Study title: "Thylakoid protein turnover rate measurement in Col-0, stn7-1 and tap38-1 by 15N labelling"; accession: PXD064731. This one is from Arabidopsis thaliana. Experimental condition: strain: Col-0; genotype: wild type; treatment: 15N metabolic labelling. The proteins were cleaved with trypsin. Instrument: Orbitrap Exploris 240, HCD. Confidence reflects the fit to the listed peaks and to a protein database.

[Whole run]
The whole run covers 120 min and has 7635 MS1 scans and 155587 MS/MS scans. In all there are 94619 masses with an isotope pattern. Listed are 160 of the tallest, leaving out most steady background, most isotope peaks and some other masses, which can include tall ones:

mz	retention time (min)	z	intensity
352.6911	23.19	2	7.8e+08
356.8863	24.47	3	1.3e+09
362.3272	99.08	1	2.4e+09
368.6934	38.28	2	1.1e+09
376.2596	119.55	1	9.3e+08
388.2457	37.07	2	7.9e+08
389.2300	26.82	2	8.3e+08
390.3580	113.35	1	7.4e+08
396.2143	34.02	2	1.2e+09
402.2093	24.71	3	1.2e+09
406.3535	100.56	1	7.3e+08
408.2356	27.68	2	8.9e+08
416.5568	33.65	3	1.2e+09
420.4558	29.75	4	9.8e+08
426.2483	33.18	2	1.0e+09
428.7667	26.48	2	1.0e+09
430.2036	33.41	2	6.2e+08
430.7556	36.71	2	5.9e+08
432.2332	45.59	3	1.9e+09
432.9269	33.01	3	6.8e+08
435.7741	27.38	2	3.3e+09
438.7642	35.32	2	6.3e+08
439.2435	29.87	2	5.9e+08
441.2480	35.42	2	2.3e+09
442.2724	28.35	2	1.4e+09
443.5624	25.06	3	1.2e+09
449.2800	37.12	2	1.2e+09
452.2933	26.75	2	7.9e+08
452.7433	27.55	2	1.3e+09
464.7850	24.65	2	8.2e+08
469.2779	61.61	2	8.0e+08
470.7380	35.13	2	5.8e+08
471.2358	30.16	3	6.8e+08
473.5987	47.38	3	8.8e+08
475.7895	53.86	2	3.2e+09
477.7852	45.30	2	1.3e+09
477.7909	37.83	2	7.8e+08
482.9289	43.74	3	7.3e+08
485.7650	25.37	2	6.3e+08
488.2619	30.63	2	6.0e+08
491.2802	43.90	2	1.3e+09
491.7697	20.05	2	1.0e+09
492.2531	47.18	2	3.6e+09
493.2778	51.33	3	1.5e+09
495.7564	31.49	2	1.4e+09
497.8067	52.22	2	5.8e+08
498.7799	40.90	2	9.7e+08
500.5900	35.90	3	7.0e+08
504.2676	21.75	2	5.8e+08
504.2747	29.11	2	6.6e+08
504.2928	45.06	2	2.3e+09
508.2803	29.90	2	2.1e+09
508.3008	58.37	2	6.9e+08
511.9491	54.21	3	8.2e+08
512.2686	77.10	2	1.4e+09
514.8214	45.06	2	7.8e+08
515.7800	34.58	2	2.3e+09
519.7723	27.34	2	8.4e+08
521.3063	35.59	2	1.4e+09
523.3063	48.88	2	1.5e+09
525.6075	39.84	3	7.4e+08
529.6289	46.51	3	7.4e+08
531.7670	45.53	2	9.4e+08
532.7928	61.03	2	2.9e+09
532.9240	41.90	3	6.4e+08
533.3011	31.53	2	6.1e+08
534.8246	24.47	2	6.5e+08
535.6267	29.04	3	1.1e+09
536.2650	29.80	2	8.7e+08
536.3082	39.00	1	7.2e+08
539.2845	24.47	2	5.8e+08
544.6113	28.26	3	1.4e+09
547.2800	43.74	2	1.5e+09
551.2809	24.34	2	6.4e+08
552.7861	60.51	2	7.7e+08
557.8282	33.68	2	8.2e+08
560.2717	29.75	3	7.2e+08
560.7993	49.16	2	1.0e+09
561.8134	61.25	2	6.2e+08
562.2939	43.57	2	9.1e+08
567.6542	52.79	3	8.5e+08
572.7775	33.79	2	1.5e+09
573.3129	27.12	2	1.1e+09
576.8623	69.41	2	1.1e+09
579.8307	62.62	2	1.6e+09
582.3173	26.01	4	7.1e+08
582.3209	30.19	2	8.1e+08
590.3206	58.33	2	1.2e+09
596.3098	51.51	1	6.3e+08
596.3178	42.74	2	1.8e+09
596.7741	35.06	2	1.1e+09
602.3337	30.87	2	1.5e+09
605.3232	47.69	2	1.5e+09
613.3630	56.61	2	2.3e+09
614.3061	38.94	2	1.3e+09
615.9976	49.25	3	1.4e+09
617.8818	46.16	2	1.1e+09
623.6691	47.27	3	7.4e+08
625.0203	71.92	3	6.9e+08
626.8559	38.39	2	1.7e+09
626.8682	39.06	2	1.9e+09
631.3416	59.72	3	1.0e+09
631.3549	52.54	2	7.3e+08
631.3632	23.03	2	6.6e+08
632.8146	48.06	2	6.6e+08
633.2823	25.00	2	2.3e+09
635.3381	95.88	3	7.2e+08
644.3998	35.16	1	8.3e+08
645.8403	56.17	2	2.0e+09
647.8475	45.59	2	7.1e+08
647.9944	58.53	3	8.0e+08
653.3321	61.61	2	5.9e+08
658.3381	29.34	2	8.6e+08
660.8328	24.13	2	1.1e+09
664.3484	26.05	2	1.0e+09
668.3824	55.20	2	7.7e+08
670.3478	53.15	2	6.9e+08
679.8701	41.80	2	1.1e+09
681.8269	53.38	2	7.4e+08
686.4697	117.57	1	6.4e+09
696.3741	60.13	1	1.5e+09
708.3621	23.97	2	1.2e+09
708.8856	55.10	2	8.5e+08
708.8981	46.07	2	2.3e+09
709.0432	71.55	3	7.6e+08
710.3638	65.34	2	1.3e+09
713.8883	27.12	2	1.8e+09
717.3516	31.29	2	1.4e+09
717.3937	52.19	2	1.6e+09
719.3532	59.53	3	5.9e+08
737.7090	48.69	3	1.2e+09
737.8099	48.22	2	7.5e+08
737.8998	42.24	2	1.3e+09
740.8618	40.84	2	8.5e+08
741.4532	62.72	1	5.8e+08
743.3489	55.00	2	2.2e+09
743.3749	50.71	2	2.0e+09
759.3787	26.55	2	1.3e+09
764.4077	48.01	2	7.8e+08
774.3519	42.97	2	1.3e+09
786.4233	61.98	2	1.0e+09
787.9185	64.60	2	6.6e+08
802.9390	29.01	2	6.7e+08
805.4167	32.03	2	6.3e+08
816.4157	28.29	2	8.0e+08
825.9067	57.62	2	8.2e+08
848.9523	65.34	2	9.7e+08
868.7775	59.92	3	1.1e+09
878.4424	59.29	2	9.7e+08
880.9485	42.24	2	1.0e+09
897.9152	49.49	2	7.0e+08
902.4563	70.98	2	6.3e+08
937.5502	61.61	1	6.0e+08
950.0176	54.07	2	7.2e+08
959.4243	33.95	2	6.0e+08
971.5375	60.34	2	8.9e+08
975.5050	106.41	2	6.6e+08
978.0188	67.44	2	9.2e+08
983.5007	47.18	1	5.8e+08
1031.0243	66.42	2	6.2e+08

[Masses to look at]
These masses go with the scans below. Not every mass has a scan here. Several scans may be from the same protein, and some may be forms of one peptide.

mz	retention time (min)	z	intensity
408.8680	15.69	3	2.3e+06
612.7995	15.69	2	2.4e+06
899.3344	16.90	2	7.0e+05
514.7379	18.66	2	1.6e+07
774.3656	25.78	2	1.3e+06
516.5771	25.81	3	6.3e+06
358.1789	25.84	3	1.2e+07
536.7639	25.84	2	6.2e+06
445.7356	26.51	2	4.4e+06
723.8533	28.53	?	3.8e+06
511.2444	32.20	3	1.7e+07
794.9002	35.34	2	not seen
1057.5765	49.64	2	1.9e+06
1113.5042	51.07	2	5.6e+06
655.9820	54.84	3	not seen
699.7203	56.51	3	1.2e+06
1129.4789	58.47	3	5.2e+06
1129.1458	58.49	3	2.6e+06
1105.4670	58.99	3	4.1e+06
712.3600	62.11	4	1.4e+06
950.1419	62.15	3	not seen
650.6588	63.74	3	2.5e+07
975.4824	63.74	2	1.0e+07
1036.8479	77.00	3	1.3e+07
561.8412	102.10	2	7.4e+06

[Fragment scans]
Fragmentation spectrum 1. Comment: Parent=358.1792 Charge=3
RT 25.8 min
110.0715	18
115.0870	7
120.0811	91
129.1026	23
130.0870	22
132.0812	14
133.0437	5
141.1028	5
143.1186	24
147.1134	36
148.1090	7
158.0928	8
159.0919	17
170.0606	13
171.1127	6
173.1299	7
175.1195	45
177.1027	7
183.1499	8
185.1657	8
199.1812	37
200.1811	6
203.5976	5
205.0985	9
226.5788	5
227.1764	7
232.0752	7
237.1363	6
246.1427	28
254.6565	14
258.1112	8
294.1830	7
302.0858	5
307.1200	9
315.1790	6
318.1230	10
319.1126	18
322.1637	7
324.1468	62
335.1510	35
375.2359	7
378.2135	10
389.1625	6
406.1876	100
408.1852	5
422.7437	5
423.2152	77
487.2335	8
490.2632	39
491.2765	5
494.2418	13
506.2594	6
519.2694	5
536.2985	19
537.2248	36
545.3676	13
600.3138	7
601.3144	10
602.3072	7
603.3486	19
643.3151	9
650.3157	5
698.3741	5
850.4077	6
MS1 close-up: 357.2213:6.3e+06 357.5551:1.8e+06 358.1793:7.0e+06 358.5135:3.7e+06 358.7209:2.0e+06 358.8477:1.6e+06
Marked peaks:
175.1195: y1
335.1510: y2
406.1876: y3
203.5976: y3 2+
537.2248: y4
650.3157: y5
324.1468: b2
423.2152: b3
536.2985: b4
158.0928: y1-NH3
318.1230: y2-NH3
389.1625: y3-NH3
232.0752: internal AC(+57.02)
237.1363: internal HV
110.0715: immonium H
133.0437: immonium C(cam)
159.0919: immonium W
Assignment: WHVIMAC(+57.02)R
P(correct): 0.99

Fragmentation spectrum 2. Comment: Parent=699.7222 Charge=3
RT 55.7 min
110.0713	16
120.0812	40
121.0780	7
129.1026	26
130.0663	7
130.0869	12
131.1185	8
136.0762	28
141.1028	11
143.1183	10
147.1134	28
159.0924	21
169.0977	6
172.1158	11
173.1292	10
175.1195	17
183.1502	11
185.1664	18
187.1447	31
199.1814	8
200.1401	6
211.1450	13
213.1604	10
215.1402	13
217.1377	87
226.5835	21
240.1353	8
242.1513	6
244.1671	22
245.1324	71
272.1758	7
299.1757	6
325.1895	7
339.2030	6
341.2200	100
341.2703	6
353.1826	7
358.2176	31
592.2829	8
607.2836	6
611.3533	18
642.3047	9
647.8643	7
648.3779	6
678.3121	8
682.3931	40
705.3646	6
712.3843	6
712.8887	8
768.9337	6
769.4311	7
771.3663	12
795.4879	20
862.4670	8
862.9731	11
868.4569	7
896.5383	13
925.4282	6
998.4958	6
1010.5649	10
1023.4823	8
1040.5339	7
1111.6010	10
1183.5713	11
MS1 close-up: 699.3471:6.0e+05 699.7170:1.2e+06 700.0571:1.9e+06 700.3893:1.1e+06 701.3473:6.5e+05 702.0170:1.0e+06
Marked peaks:
147.1134: y1
244.1671: y2
341.2200: y3
611.3533: y6
682.3931: y7
1010.5649: y10
245.1324: b2
358.2176: b3
129.1026: y1-H2O
130.0869: y1-NH3
217.1377: a2
185.1664: internal IV-CO
187.1447: internal IT-CO
213.1604: internal IV
215.1402: internal IT
242.1513: internal LAG
Assignment: MIIVGSITGNTNTLAGNVPPK
P(correct): 0.99

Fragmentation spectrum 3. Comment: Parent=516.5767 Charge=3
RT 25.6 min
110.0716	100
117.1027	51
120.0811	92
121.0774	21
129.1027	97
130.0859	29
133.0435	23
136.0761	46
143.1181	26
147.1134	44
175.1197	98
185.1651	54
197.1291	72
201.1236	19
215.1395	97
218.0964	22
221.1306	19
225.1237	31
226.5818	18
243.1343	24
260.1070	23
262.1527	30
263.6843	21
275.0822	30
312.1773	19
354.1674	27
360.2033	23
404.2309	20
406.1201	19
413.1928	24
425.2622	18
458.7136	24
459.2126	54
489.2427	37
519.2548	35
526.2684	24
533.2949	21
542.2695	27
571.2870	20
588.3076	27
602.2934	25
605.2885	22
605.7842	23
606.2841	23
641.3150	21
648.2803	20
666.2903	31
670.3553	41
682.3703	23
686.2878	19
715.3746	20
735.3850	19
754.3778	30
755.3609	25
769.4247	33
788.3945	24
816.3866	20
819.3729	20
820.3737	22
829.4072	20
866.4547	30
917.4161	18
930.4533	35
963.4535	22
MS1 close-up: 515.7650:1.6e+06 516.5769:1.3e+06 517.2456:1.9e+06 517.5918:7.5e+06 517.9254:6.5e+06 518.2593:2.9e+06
Marked peaks:
175.1197: y1
312.1773: y2
425.2622: y3
682.3703: y5
829.4072: y6
930.4533: y7
260.1070: b2
866.4547: y7-CH4SO
110.0716: immonium H
133.0435: immonium C(cam)
Assignment: VC(+57.02)NMLTM(+15.99)QELHR
P(correct): 0.99

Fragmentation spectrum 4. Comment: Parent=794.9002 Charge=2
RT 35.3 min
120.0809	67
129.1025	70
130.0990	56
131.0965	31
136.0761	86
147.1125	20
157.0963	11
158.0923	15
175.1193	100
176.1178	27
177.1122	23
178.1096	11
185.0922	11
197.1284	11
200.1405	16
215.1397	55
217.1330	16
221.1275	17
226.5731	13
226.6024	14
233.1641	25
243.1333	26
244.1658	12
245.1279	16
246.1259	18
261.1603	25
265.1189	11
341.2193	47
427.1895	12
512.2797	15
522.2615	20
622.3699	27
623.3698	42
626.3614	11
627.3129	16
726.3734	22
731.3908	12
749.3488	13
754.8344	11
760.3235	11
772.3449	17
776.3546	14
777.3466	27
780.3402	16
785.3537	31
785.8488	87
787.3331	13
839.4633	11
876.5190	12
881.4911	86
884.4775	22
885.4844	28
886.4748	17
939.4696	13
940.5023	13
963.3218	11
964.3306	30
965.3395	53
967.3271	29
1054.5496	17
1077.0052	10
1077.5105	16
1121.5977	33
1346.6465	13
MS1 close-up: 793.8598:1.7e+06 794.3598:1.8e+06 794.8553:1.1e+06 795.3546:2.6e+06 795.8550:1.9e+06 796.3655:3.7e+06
Marked peaks:
147.1125: y1
244.1658: y2
341.2193: y3
512.2797: y5
627.3129: y6
726.3734: y7
839.4633: y8
940.5023: y9
1054.5496: y10
1346.6465: y12
243.1333: b2
1077.5105: b9
129.1025: y1-H2O
215.1397: a2
136.0761: immonium Y
Assignment: EIYENTLVDGNPPK
P(correct): 0.99

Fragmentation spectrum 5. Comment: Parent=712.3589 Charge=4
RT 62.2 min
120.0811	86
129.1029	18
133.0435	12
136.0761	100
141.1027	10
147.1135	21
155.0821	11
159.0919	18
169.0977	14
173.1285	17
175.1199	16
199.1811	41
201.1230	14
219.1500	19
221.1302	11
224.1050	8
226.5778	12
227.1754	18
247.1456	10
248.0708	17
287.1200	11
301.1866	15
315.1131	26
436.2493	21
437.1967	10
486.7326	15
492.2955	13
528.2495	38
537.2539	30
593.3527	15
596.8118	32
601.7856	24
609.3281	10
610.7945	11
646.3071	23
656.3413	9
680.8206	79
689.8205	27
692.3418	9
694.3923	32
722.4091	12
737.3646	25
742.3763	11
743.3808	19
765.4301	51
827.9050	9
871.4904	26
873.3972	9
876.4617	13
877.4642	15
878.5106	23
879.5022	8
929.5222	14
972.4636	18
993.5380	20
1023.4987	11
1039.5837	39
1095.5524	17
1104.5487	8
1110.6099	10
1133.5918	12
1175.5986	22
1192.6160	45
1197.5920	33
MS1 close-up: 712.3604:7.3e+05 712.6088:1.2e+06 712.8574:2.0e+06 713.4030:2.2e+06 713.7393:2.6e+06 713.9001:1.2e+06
Marked peaks:
175.1199: y1
492.2955: y4
694.3923: y6
765.4301: y7
878.5106: y8
1095.5524: y10
1192.6160: y11
596.8118: y11 2+
873.3972: b7
437.1967: b7 2+
972.4636: b8
486.7326: b8 2+
537.2539: b9 2+
610.7945: b10 2+
646.3071: b11 2+
689.8205: b12 2+
827.9050: b14 2+
1175.5986: y11-NH3
528.2495: b9-H2O 2+
601.7856: b10-H2O 2+
680.8206: b12-H2O 2+
737.3646: b13-H2O 2+
155.0821: internal PG
173.1285: internal VT-CO
201.1230: internal VT
315.1131: internal PGC(+57.02)
120.0811: immonium F
133.0435: immonium C(cam)
136.0761: immonium Y
Assignment: RYHEETGVTFASLYPGC(+57.02)IATTGLFR
P(correct): 0.99

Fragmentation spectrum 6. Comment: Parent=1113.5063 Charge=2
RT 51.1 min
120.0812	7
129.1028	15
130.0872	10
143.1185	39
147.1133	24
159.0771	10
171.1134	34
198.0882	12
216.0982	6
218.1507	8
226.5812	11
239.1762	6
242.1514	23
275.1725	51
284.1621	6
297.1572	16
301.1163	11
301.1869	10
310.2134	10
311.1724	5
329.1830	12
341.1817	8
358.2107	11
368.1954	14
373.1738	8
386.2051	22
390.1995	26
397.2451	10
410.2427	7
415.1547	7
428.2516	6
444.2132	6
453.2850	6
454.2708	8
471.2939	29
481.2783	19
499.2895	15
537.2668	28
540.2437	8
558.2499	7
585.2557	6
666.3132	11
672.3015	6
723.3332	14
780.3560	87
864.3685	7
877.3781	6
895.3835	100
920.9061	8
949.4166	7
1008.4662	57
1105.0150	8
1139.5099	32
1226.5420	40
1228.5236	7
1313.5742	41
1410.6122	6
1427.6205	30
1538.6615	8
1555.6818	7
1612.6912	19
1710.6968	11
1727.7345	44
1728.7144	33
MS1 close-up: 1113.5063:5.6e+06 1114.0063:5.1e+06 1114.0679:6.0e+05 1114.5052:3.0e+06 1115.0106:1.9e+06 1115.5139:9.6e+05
Marked peaks:
147.1133: y1
218.1507: y2
275.1725: y3
390.1995: y4
537.2668: y5
666.3132: y6
723.3332: y7
780.3560: y8
895.3835: y9
1008.4662: y10
1139.5099: y11
1226.5420: y12
1313.5742: y13
1427.6205: y14
1555.6818: y15
1612.6912: y16
1727.7345: y17
864.3685: y17 2+
920.9061: y18 2+
949.4166: y19 2+
171.1134: b2
242.1514: b3
329.1830: b4
386.2051: b5
499.2895: b6
129.1028: y1-H2O
130.0872: y1-NH3
373.1738: y4-NH3
877.3781: y9-H2O
1538.6615: y15-NH3
1710.6968: y17-NH3
311.1724: b4-H2O
368.1954: b5-H2O
481.2783: b6-H2O
143.1185: a2
301.1869: a4
358.2107: a5
471.2939: a6
159.0771: internal AS
198.0882: internal ASG-H2O
216.0982: internal ASG
301.1163: internal N(+0.98)GQ
120.0812: immonium F
Assignment: GLASGLN(+0.98)GQNSSMIDGGEFDGAK
P(correct): 0.99

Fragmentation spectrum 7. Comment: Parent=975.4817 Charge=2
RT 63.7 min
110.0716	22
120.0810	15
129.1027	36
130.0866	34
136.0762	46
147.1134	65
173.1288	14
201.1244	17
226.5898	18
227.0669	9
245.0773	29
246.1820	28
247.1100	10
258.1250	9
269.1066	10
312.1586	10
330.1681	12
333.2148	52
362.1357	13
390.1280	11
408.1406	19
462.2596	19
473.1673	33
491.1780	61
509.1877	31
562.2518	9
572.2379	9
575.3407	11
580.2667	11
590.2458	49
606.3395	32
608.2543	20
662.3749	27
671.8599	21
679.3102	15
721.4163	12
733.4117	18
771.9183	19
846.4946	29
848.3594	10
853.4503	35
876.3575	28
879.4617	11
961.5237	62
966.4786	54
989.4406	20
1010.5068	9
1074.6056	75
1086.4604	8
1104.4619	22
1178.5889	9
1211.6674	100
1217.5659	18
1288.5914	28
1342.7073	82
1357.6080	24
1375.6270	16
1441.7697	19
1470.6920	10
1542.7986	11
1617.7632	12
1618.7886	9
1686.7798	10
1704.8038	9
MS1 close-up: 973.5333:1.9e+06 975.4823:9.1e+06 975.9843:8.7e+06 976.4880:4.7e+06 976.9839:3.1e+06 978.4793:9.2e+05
Marked peaks:
147.1134: y1
246.1820: y2
333.2148: y3
462.2596: y4
575.3407: y5
662.3749: y6
733.4117: y7
846.4946: y8
961.5237: y9
1074.6056: y10
1211.6674: y11
606.3395: y11 2+
1342.7073: y12
671.8599: y12 2+
1441.7697: y13
771.9183: y14 2+
853.4503: y15 2+
245.0773: b2
408.1406: b3
509.1877: b4
608.2543: b5
876.3575: b7
989.4406: b8
1104.4619: b9
1217.5659: b10
1288.5914: b11
1375.6270: b12
1617.7632: b14
1704.8038: b15
129.1027: y1-H2O
130.0866: y1-NH3
227.0669: b2-H2O
390.1280: b3-H2O
491.1780: b4-H2O
590.2458: b5-H2O
1086.4604: b9-H2O
1357.6080: b12-H2O
679.3102: b12-H2O 2+
1470.6920: b13-H2O
1686.7798: b15-H2O
580.2667: a5
848.3594: a7
966.4786: precursor-H2O 2+
173.1288: internal TV-CO
201.1244: internal TV
269.1066: internal MH
312.1586: internal SLE-H2O
330.1681: internal SLE
110.0716: immonium H
136.0762: immonium Y
Assignment: EDYTVMHLDLASLESVK
P(correct): 0.99

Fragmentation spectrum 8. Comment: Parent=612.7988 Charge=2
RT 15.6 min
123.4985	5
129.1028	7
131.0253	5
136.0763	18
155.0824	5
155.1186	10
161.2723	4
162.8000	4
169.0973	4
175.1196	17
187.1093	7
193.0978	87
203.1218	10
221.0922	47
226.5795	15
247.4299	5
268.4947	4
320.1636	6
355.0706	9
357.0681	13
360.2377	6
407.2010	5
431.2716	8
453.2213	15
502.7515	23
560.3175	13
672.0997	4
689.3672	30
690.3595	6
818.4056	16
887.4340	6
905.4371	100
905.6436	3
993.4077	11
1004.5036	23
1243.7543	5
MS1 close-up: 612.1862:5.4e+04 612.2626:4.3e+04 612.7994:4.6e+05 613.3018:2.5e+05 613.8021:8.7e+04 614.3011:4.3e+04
Marked peaks:
175.1196: y1
360.2377: y3
431.2716: y4
560.3175: y5
689.3672: y6
818.4056: y7
905.4371: y8
453.2213: y8 2+
1004.5036: y9
502.7515: y9 2+
221.0922: b2
320.1636: b3
887.4340: y8-H2O
193.0978: a2
169.0973: internal VS-H2O
187.1093: internal VS
136.0763: immonium Y
Assignment: GYVSEEEAGKR
P(correct): 0.99

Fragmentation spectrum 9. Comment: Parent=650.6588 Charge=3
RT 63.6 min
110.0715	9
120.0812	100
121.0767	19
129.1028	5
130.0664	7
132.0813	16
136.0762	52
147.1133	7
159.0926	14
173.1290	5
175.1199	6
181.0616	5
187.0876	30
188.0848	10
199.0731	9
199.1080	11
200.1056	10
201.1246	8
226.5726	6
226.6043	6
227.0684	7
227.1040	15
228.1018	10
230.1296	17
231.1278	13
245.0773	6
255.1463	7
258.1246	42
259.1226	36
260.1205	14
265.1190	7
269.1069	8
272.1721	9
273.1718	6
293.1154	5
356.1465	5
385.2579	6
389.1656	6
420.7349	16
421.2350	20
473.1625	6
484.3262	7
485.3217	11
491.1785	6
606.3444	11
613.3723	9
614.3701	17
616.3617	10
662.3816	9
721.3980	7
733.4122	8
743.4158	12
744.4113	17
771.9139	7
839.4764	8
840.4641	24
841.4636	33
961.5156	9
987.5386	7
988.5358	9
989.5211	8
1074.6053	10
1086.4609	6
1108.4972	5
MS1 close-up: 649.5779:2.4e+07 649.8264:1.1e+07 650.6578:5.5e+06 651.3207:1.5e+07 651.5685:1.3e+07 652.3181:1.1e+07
The same neutral mass as scan 7, at another charge and at about the same time. Recurring here: that scan's b2, y1, y6, y7, y9, y10, y11 2+ and y14 2+.
Marked peaks:
147.1133: y1
662.3816: y6
733.4122: y7
961.5156: y9
1074.6053: y10
606.3444: y11 2+
721.3980: y13 2+
771.9139: y14 2+
245.0773: b2
129.1028: y1-H2O
227.0684: b2-H2O
491.1785: b4-H2O
1086.4609: b9-H2O
110.0715: immonium H
136.0762: immonium Y
Assignment: EDYTVMHLDLASLESVK
P(correct): 0.99

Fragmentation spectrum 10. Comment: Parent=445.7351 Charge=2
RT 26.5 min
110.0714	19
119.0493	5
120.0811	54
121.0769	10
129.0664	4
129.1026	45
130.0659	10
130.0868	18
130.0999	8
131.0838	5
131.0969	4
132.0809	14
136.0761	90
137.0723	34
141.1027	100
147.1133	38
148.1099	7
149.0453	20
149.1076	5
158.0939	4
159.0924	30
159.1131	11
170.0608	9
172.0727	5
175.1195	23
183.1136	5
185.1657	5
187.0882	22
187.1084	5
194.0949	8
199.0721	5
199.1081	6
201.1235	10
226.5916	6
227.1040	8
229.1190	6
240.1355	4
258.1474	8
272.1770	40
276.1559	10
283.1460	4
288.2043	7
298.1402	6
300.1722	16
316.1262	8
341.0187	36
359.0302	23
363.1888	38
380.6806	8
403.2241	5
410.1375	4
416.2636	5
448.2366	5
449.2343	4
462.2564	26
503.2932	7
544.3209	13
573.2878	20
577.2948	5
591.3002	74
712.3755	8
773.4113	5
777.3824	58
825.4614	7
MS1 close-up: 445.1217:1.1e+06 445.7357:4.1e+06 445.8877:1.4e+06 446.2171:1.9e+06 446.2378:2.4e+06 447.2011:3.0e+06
Marked peaks:
147.1133: y1
276.1559: y2
363.1888: y3
462.2564: y4
591.3002: y5
777.3824: y6
300.1722: b2
129.1026: y1-H2O
130.0868: y1-NH3
258.1474: y2-H2O
573.2878: y5-H2O
380.6806: y6-NH3 2+
272.1770: a2
159.0924: immonium W
Assignment: LWEVSEK
P(correct): 0.99

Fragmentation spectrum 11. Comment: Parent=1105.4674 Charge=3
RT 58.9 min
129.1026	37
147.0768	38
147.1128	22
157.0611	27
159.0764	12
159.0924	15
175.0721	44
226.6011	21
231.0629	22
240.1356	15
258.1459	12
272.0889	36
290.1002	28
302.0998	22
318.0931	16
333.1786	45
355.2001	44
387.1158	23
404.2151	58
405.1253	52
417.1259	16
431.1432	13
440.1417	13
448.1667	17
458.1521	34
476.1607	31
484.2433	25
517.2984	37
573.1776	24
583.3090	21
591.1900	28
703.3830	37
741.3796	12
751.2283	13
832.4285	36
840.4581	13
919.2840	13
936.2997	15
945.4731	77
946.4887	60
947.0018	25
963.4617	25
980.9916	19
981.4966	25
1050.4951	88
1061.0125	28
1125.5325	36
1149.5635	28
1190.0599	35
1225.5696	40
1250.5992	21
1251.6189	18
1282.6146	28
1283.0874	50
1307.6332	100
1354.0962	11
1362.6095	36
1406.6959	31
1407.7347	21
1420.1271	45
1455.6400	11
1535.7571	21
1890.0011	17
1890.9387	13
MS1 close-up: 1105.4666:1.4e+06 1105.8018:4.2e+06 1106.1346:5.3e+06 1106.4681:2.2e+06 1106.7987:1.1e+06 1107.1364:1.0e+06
Marked peaks:
147.1128: y1
333.1786: y3
404.2151: y4
517.2984: y5
703.3830: y6
832.4285: y7
963.4617: y8
1050.4951: y9
1149.5635: y10
1250.5992: y11
1307.6332: y12
1406.6959: y13
1535.7571: y14
945.4731: y17 2+
980.9916: y18 2+
1061.0125: y19 2+
1125.5325: y20 2+
1190.0599: y21 2+
1225.5696: y22 2+
1362.6095: y24 2+
1420.1271: y25 2+
1455.6400: y26 2+
175.0721: b2
290.1002: b3
405.1253: b4
476.1607: b5
591.1900: b6
751.2283: b7
936.2997: b9
129.1026: y1-H2O
258.1459: y2-H2O
1354.0962: y24-NH3 2+
157.0611: b2-H2O
272.0889: b3-H2O
387.1158: b4-H2O
458.1521: b5-H2O
573.1776: b6-H2O
919.2840: b9-NH3
147.0768: a2
448.1667: a5
159.0764: internal GT
231.0629: internal DD
302.0998: internal DDA
318.0931: internal SDD
355.2001: internal PEK
417.1259: internal DDAD
484.2433: internal PEKE
583.3090: internal PEKEV
159.0924: immonium W
981.4966: y18 2+ isotope
Assignment: SSDDADC(+57.02)NAEEC(+57.02)APEKEVGTVSMEWLAGEK
P(correct): 0.99

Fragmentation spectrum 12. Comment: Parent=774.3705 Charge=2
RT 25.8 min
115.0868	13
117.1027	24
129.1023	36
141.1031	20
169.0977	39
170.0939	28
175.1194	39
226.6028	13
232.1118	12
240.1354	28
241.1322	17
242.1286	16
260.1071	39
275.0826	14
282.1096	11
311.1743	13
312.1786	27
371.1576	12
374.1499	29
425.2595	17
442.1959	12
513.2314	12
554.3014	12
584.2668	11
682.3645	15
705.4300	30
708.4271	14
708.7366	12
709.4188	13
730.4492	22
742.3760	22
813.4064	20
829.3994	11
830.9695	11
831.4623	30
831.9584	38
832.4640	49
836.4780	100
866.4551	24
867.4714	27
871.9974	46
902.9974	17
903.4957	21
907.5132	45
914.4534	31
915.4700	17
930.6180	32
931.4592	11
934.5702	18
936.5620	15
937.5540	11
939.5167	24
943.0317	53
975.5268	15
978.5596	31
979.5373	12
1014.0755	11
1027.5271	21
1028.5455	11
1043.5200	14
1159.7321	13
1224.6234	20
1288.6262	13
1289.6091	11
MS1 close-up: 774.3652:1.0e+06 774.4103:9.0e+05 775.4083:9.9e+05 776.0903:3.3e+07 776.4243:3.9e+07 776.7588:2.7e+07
Same neutral mass as scan 3, at another charge and at about the same time. A modification may sit on another residue here, which would move the fragments between the two sites. Recurring here: scan 3's b2, y1, y2, y3 and y5.
Marked peaks:
175.1194: y1
312.1786: y2
425.2595: y3
554.3014: y4
682.3645: y5
813.4064: y6
914.4534: y7
1288.6262: y10
260.1071: b2
374.1499: b3
1224.6234: y10-CH4SO
232.1118: a2
Assignment: VC(+57.02)NM(+15.99)LTMQELHR
P(correct): 0.90

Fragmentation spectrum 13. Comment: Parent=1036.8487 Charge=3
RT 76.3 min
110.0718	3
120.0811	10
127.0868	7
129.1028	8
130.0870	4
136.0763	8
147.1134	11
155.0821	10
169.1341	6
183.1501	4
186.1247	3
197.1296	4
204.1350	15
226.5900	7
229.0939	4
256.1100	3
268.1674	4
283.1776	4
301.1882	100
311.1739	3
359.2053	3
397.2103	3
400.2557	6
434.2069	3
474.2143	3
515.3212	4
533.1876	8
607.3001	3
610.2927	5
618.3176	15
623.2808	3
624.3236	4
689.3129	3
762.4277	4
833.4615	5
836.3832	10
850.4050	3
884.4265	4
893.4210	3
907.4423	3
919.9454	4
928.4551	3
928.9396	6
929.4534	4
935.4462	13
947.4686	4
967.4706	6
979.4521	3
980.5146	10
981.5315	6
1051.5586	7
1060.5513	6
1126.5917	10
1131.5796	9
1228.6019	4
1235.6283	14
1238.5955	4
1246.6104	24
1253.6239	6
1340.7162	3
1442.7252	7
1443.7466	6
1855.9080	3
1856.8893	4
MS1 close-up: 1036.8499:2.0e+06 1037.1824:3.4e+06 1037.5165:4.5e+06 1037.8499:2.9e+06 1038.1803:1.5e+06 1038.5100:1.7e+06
Marked peaks: no assignments
Assignment: none found

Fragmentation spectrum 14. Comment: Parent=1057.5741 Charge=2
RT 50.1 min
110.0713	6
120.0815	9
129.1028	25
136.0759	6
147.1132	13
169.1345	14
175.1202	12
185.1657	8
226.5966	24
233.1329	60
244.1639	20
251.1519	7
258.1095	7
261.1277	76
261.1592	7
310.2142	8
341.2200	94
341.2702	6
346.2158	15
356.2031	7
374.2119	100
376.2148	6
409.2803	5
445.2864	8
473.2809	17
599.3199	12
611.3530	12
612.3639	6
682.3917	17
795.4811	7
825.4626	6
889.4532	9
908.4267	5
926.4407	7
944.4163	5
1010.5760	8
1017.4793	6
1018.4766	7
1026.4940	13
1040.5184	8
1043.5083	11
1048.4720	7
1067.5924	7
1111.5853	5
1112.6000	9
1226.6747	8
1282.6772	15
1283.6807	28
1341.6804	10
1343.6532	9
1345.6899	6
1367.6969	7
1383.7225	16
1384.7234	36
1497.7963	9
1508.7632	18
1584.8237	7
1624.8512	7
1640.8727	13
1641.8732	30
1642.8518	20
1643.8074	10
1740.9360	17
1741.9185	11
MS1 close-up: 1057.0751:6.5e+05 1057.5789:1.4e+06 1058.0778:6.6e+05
Compared with scan 2, this peptide measures about 16.99 Da heavier. Recurring here: scan 2's y1, y2, y3, y6 and y7.
Marked peaks:
147.1132: y1
244.1639: y2
341.2200: y3
611.3530: y6
682.3917: y7
795.4811: y8
1112.6000: y11
1384.7234: y14
1497.7963: y15
1584.8237: y16
261.1277: b2
374.2119: b3
473.2809: b4
129.1028: y1-H2O
1367.6969: y14-NH3
310.2142: b3-CH4SO
356.2031: b3-H2O
409.2803: b4-CH4SO
599.3199: b6-H2O
233.1329: a2
346.2158: a3
445.2864: a4
Assignment: M(+15.99)IIVGSITGNTN(+0.98)TLAGNVPPK
P(correct): 0.55
Alternatives: M(+15.99)IIVGSITGN(+0.98)TNTLAGNVPPK, 0.25; something else, 0.20

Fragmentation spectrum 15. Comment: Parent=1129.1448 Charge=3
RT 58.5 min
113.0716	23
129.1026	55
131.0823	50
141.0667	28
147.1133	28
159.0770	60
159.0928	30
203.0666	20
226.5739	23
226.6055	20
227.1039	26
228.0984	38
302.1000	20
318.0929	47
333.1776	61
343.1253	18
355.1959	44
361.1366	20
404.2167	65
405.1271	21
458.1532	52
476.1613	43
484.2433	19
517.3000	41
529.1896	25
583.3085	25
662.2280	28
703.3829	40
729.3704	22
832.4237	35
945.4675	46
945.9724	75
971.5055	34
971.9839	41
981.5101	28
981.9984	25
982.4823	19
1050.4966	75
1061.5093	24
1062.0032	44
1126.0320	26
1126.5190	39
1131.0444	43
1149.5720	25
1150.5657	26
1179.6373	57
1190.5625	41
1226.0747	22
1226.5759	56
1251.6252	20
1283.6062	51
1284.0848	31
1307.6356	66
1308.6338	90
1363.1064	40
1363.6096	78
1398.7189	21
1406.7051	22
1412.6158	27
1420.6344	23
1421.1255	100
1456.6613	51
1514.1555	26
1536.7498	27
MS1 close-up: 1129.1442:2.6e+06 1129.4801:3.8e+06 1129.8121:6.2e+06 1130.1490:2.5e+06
Relative to scan 11, this peptide measures about 71.03 Da heavier. Shared peaks include scan 11's y5, y6, y7, y9, y10, y12, y13 and y17 2+. Moved by the same mass: that scan's b3 to 361.1366 (b4 here), b4 to 476.1613 (b5 here), b6 to 662.2280 (b7 here).
Marked peaks:
147.1133: y1
333.1776: y3
404.2167: y4
517.3000: y5
703.3829: y6
832.4237: y7
1050.4966: y9
1149.5720: y10
1307.6356: y12
1406.7051: y13
945.4675: y17 2+
159.0770: b2
361.1366: b4
476.1613: b5
662.2280: b7
129.1026: y1-H2O
971.9839: y18-H2O 2+
141.0667: b2-H2O
228.0984: b3-H2O
343.1253: b4-H2O
458.1532: b5-H2O
529.1896: b6-H2O
131.0823: a2
302.1000: internal DDA
318.0929: internal SDD
355.1959: internal PEK
405.1271: internal SSDD
484.2433: internal PEKE
583.3085: internal PEKEV
159.0928: immonium W
945.9724: y17 2+ isotope
1150.5657: y10 isotope
1308.6338: y12 isotope
Assignment: ASSDDADC(+57.02)NAEEC(+57.02)APEKEVGTVSMEWLAGEK
P(correct): 0.99

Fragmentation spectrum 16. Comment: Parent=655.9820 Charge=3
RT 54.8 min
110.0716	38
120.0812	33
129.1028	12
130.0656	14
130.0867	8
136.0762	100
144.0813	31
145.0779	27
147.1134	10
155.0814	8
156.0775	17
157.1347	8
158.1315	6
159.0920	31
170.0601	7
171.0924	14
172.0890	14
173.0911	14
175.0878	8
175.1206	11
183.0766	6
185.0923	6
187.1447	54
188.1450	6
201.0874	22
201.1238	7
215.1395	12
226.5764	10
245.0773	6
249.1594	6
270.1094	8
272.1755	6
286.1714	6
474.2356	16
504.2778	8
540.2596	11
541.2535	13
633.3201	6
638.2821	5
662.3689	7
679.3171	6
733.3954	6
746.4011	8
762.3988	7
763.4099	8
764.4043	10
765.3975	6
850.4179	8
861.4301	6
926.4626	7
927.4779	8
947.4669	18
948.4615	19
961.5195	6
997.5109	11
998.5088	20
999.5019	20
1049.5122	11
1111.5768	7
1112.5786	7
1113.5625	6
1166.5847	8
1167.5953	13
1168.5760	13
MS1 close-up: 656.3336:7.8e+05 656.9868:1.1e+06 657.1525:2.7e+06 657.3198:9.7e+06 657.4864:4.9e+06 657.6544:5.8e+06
Against scan 9, this peptide measures about 15.97 Da heavier. Shared peaks include that scan's b2, y1, y6, y7 and y9.
Marked peaks:
147.1134: y1
662.3689: y6
733.3954: y7
961.5195: y9
861.4301: y15 2+
245.0773: b2
129.1028: y1-H2O
130.0867: y1-NH3
110.0716: immonium H
136.0762: immonium Y
Assignment: EDYTVM(+15.99)HLDLASLESVK
P(correct): 0.90

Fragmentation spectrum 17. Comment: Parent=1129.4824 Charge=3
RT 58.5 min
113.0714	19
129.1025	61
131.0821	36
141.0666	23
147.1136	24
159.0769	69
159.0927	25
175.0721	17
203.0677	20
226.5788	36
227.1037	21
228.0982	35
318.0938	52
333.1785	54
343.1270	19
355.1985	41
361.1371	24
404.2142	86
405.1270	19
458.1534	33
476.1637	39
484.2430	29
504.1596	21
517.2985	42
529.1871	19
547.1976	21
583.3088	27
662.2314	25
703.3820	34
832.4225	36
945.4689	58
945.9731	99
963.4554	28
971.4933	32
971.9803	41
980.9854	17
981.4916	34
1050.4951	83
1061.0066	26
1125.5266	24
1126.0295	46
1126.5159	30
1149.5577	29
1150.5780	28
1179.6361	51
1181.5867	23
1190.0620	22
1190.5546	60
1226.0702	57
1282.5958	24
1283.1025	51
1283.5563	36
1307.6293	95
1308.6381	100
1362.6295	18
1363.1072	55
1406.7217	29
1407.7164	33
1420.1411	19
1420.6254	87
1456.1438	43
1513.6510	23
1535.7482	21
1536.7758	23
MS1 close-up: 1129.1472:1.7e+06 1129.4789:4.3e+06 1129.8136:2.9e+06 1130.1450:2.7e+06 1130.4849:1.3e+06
Marked peaks:
147.1136: y1
333.1785: y3
404.2142: y4
517.2985: y5
703.3820: y6
832.4225: y7
963.4554: y8
1050.4951: y9
1149.5577: y10
1307.6293: y12
1406.7217: y13
1535.7482: y14
945.4689: y17 2+
980.9854: y18 2+
1061.0066: y19 2+
1125.5266: y20 2+
1190.0620: y21 2+
1282.5958: y23 2+
1420.1411: y25 2+
159.0769: b2
361.1371: b4
476.1637: b5
547.1976: b6
662.2314: b7
129.1025: y1-H2O
971.9803: y18-H2O 2+
141.0666: b2-H2O
228.0982: b3-H2O
343.1270: b4-H2O
458.1534: b5-H2O
529.1871: b6-H2O
131.0821: a2
175.0721: internal SS
203.0677: internal SD
227.1037: internal PE
318.0938: internal SDD
355.1985: internal PEK
405.1270: internal SSDD
484.2430: internal PEKE
583.3088: internal PEKEV
159.0927: immonium W
945.9731: y17 2+ isotope
981.4916: y18 2+ isotope
1126.0295: y20 2+ isotope
1190.5546: y21 2+ isotope
1283.1025: y23 2+ isotope
1308.6381: y12 isotope
1407.7164: y13 isotope
Assignment: ASSDDADC(+57.02)NAEEC(+57.02)APEKEVGTVSMEWLAGEK via the M+1 peak
P(correct): 0.45
Alternatives: ASSDDADC(+57.02)N(+0.98)AEEC(+57.02)APEKEVGTVSMEWLAGEK, 0.40; something else, 0.15

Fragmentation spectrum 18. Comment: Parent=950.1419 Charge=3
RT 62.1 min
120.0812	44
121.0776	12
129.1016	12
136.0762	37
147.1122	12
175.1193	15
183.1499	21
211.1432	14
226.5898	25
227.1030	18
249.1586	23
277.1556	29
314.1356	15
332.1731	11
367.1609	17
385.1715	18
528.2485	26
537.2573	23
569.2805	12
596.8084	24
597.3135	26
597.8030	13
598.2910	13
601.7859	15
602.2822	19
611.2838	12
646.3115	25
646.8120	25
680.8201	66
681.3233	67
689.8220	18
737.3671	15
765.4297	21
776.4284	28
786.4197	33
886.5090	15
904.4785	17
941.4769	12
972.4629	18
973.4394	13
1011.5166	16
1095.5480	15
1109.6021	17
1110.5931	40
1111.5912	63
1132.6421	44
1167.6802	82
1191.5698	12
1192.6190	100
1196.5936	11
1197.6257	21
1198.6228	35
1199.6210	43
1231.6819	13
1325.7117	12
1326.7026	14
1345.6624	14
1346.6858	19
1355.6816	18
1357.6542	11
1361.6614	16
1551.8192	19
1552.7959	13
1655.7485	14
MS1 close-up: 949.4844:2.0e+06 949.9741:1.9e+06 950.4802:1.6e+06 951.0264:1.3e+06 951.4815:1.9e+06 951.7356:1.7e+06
Marked peaks:
175.1193: y1
765.4297: y7
1095.5480: y10
1192.6190: y11
596.8084: y11 2+
1355.6816: y12
1345.6624: y24 2+
972.4629: b8
537.2573: b9 2+
646.3115: b11 2+
689.8220: b12 2+
528.2485: b9-H2O 2+
601.7859: b10-H2O 2+
602.2822: b10-NH3 2+
680.8201: b12-H2O 2+
737.3671: b13-H2O 2+
120.0812: immonium F
136.0762: immonium Y
597.3135: y11 2+ isotope
646.8120: b11 2+ isotope
681.3233: b12-H2O 2+ isotope
Assignment: RYHEETGVTFASLYPGC(+57.02)IATTGLFR via the M+2 peak
P(correct): 0.90

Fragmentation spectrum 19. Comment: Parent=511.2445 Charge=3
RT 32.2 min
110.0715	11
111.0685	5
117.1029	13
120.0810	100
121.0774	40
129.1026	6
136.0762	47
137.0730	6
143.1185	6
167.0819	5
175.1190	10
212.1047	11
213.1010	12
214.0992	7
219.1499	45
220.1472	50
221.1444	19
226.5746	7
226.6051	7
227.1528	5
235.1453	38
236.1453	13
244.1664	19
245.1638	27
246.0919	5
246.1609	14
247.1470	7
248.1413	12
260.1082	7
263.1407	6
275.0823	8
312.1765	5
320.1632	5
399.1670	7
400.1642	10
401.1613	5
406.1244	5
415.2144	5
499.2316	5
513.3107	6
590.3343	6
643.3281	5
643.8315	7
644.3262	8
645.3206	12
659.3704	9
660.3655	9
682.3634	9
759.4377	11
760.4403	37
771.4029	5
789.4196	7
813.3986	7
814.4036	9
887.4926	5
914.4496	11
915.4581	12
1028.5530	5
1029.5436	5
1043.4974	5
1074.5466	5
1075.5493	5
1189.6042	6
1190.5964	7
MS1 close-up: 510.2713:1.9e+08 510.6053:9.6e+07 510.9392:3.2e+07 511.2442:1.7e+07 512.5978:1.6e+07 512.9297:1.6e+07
Relative to scan 3, the neutral mass is about 16.00 Da lighter. Shared peaks include scan 3's b2, y1, y2 and y5. Shifted by that mass: scan 3's y6 to 813.3986, y7 to 914.4496.
Marked peaks:
175.1190: y1
312.1765: y2
682.3634: y5
813.3986: y6
914.4496: y7
260.1082: b2
110.0715: immonium H
915.4581: y7 isotope
Assignment: VC(+57.02)NMLTMQELHR
P(correct): 0.90

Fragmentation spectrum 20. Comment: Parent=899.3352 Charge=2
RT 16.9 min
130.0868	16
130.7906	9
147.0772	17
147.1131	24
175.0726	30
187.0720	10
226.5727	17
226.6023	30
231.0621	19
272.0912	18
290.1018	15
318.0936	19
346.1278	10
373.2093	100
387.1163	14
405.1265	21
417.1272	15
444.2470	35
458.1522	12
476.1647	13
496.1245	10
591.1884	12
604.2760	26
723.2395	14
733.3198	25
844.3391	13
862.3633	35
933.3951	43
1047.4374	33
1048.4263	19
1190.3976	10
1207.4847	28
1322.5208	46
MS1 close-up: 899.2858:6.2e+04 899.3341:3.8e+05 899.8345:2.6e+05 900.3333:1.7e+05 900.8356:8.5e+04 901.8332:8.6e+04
Compared with scan 11, the neutral mass is about 1516.72 Da lighter. The peaks in common include that scan's b2, b3, b4, b5, b6 and y1.
Marked peaks:
147.1131: y1
373.2093: y3
444.2470: y4
604.2760: y5
733.3198: y6
862.3633: y7
933.3951: y8
1047.4374: y9
1207.4847: y10
1322.5208: y11
175.0726: b2
290.1018: b3
405.1265: b4
476.1647: b5
591.1884: b6
130.0868: y1-NH3
844.3391: y7-H2O
272.0912: b3-H2O
387.1163: b4-H2O
458.1522: b5-H2O
147.0772: a2
187.0720: internal DA
231.0621: internal DD
318.0936: internal SDD
417.1272: internal DDAD
Assignment: SSDDADC(+57.02)NAEEC(+57.02)APEK
P(correct): 0.99

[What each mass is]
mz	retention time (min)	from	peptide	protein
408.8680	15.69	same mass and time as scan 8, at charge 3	GYVSEEEAGKR	PORC
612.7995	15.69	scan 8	GYVSEEEAGKR	PORC
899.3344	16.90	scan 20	SSDDADC(+57.02)NAEEC(+57.02)APEK	MPH1
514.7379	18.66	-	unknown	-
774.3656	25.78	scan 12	VC(+57.02)NM(+15.99)LTMQELHR	PORC
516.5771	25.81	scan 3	VC(+57.02)NMLTM(+15.99)QELHR	PORC
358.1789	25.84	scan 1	WHVIMAC(+57.02)R	PORC (or a close relative)
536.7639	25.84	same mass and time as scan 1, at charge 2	WHVIMAC(+57.02)R	PORC (or a close relative)
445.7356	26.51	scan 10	LWEVSEK	PORC
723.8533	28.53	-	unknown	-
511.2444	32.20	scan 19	VC(+57.02)NMLTMQELHR	PORC
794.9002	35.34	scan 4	EIYENTLVDGNPPK	SEC6
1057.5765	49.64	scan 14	M(+15.99)IIVGSITGNTN(+0.98)TLAGNVPPK (uncertain)	PORC, if the peptide is right
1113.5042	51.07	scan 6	GLASGLN(+0.98)GQNSSMIDGGEFDGAK	PORC
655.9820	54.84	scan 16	EDYTVM(+15.99)HLDLASLESVK	PORC
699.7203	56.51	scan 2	MIIVGSITGNTNTLAGNVPPK	PORC
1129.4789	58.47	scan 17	ASSDDADC(+57.02)NAEEC(+57.02)APEKEVGTVSMEWLAGEK via the M+1 peak (uncertain)	MPH1
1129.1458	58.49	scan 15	ASSDDADC(+57.02)NAEEC(+57.02)APEKEVGTVSMEWLAGEK	MPH1
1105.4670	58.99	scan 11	SSDDADC(+57.02)NAEEC(+57.02)APEKEVGTVSMEWLAGEK	MPH1
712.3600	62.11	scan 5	RYHEETGVTFASLYPGC(+57.02)IATTGLFR	PORC
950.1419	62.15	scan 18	RYHEETGVTFASLYPGC(+57.02)IATTGLFR via the M+2 peak	PORC
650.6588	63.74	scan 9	EDYTVMHLDLASLESVK	PORC
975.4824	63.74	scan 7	EDYTVMHLDLASLESVK	PORC
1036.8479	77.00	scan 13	unknown	-
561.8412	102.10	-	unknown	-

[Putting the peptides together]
- Scans 1, 2, 3, 5, 6, 7, 8, 9, 10, 12, 16, 18 and 19: 8 peptides of Protochlorophyllide reductase C, chloroplastic (PORC, O48741). These scans cover residues 115-122, 139-155, 224-244, 252-274, 281-317, 337-347 and 390-396 of its 401 residues. 1 of the peptides could also come from a close relative. Scan 14 may belong here too.
- Scans 11, 15, 17 and 20: 3 peptides of Protein MAINTENANCE OF PSII UNDER HIGH LIGHT 1 (MPH1, Q9FL44). These scans cover residues 39-69 of its 235 residues.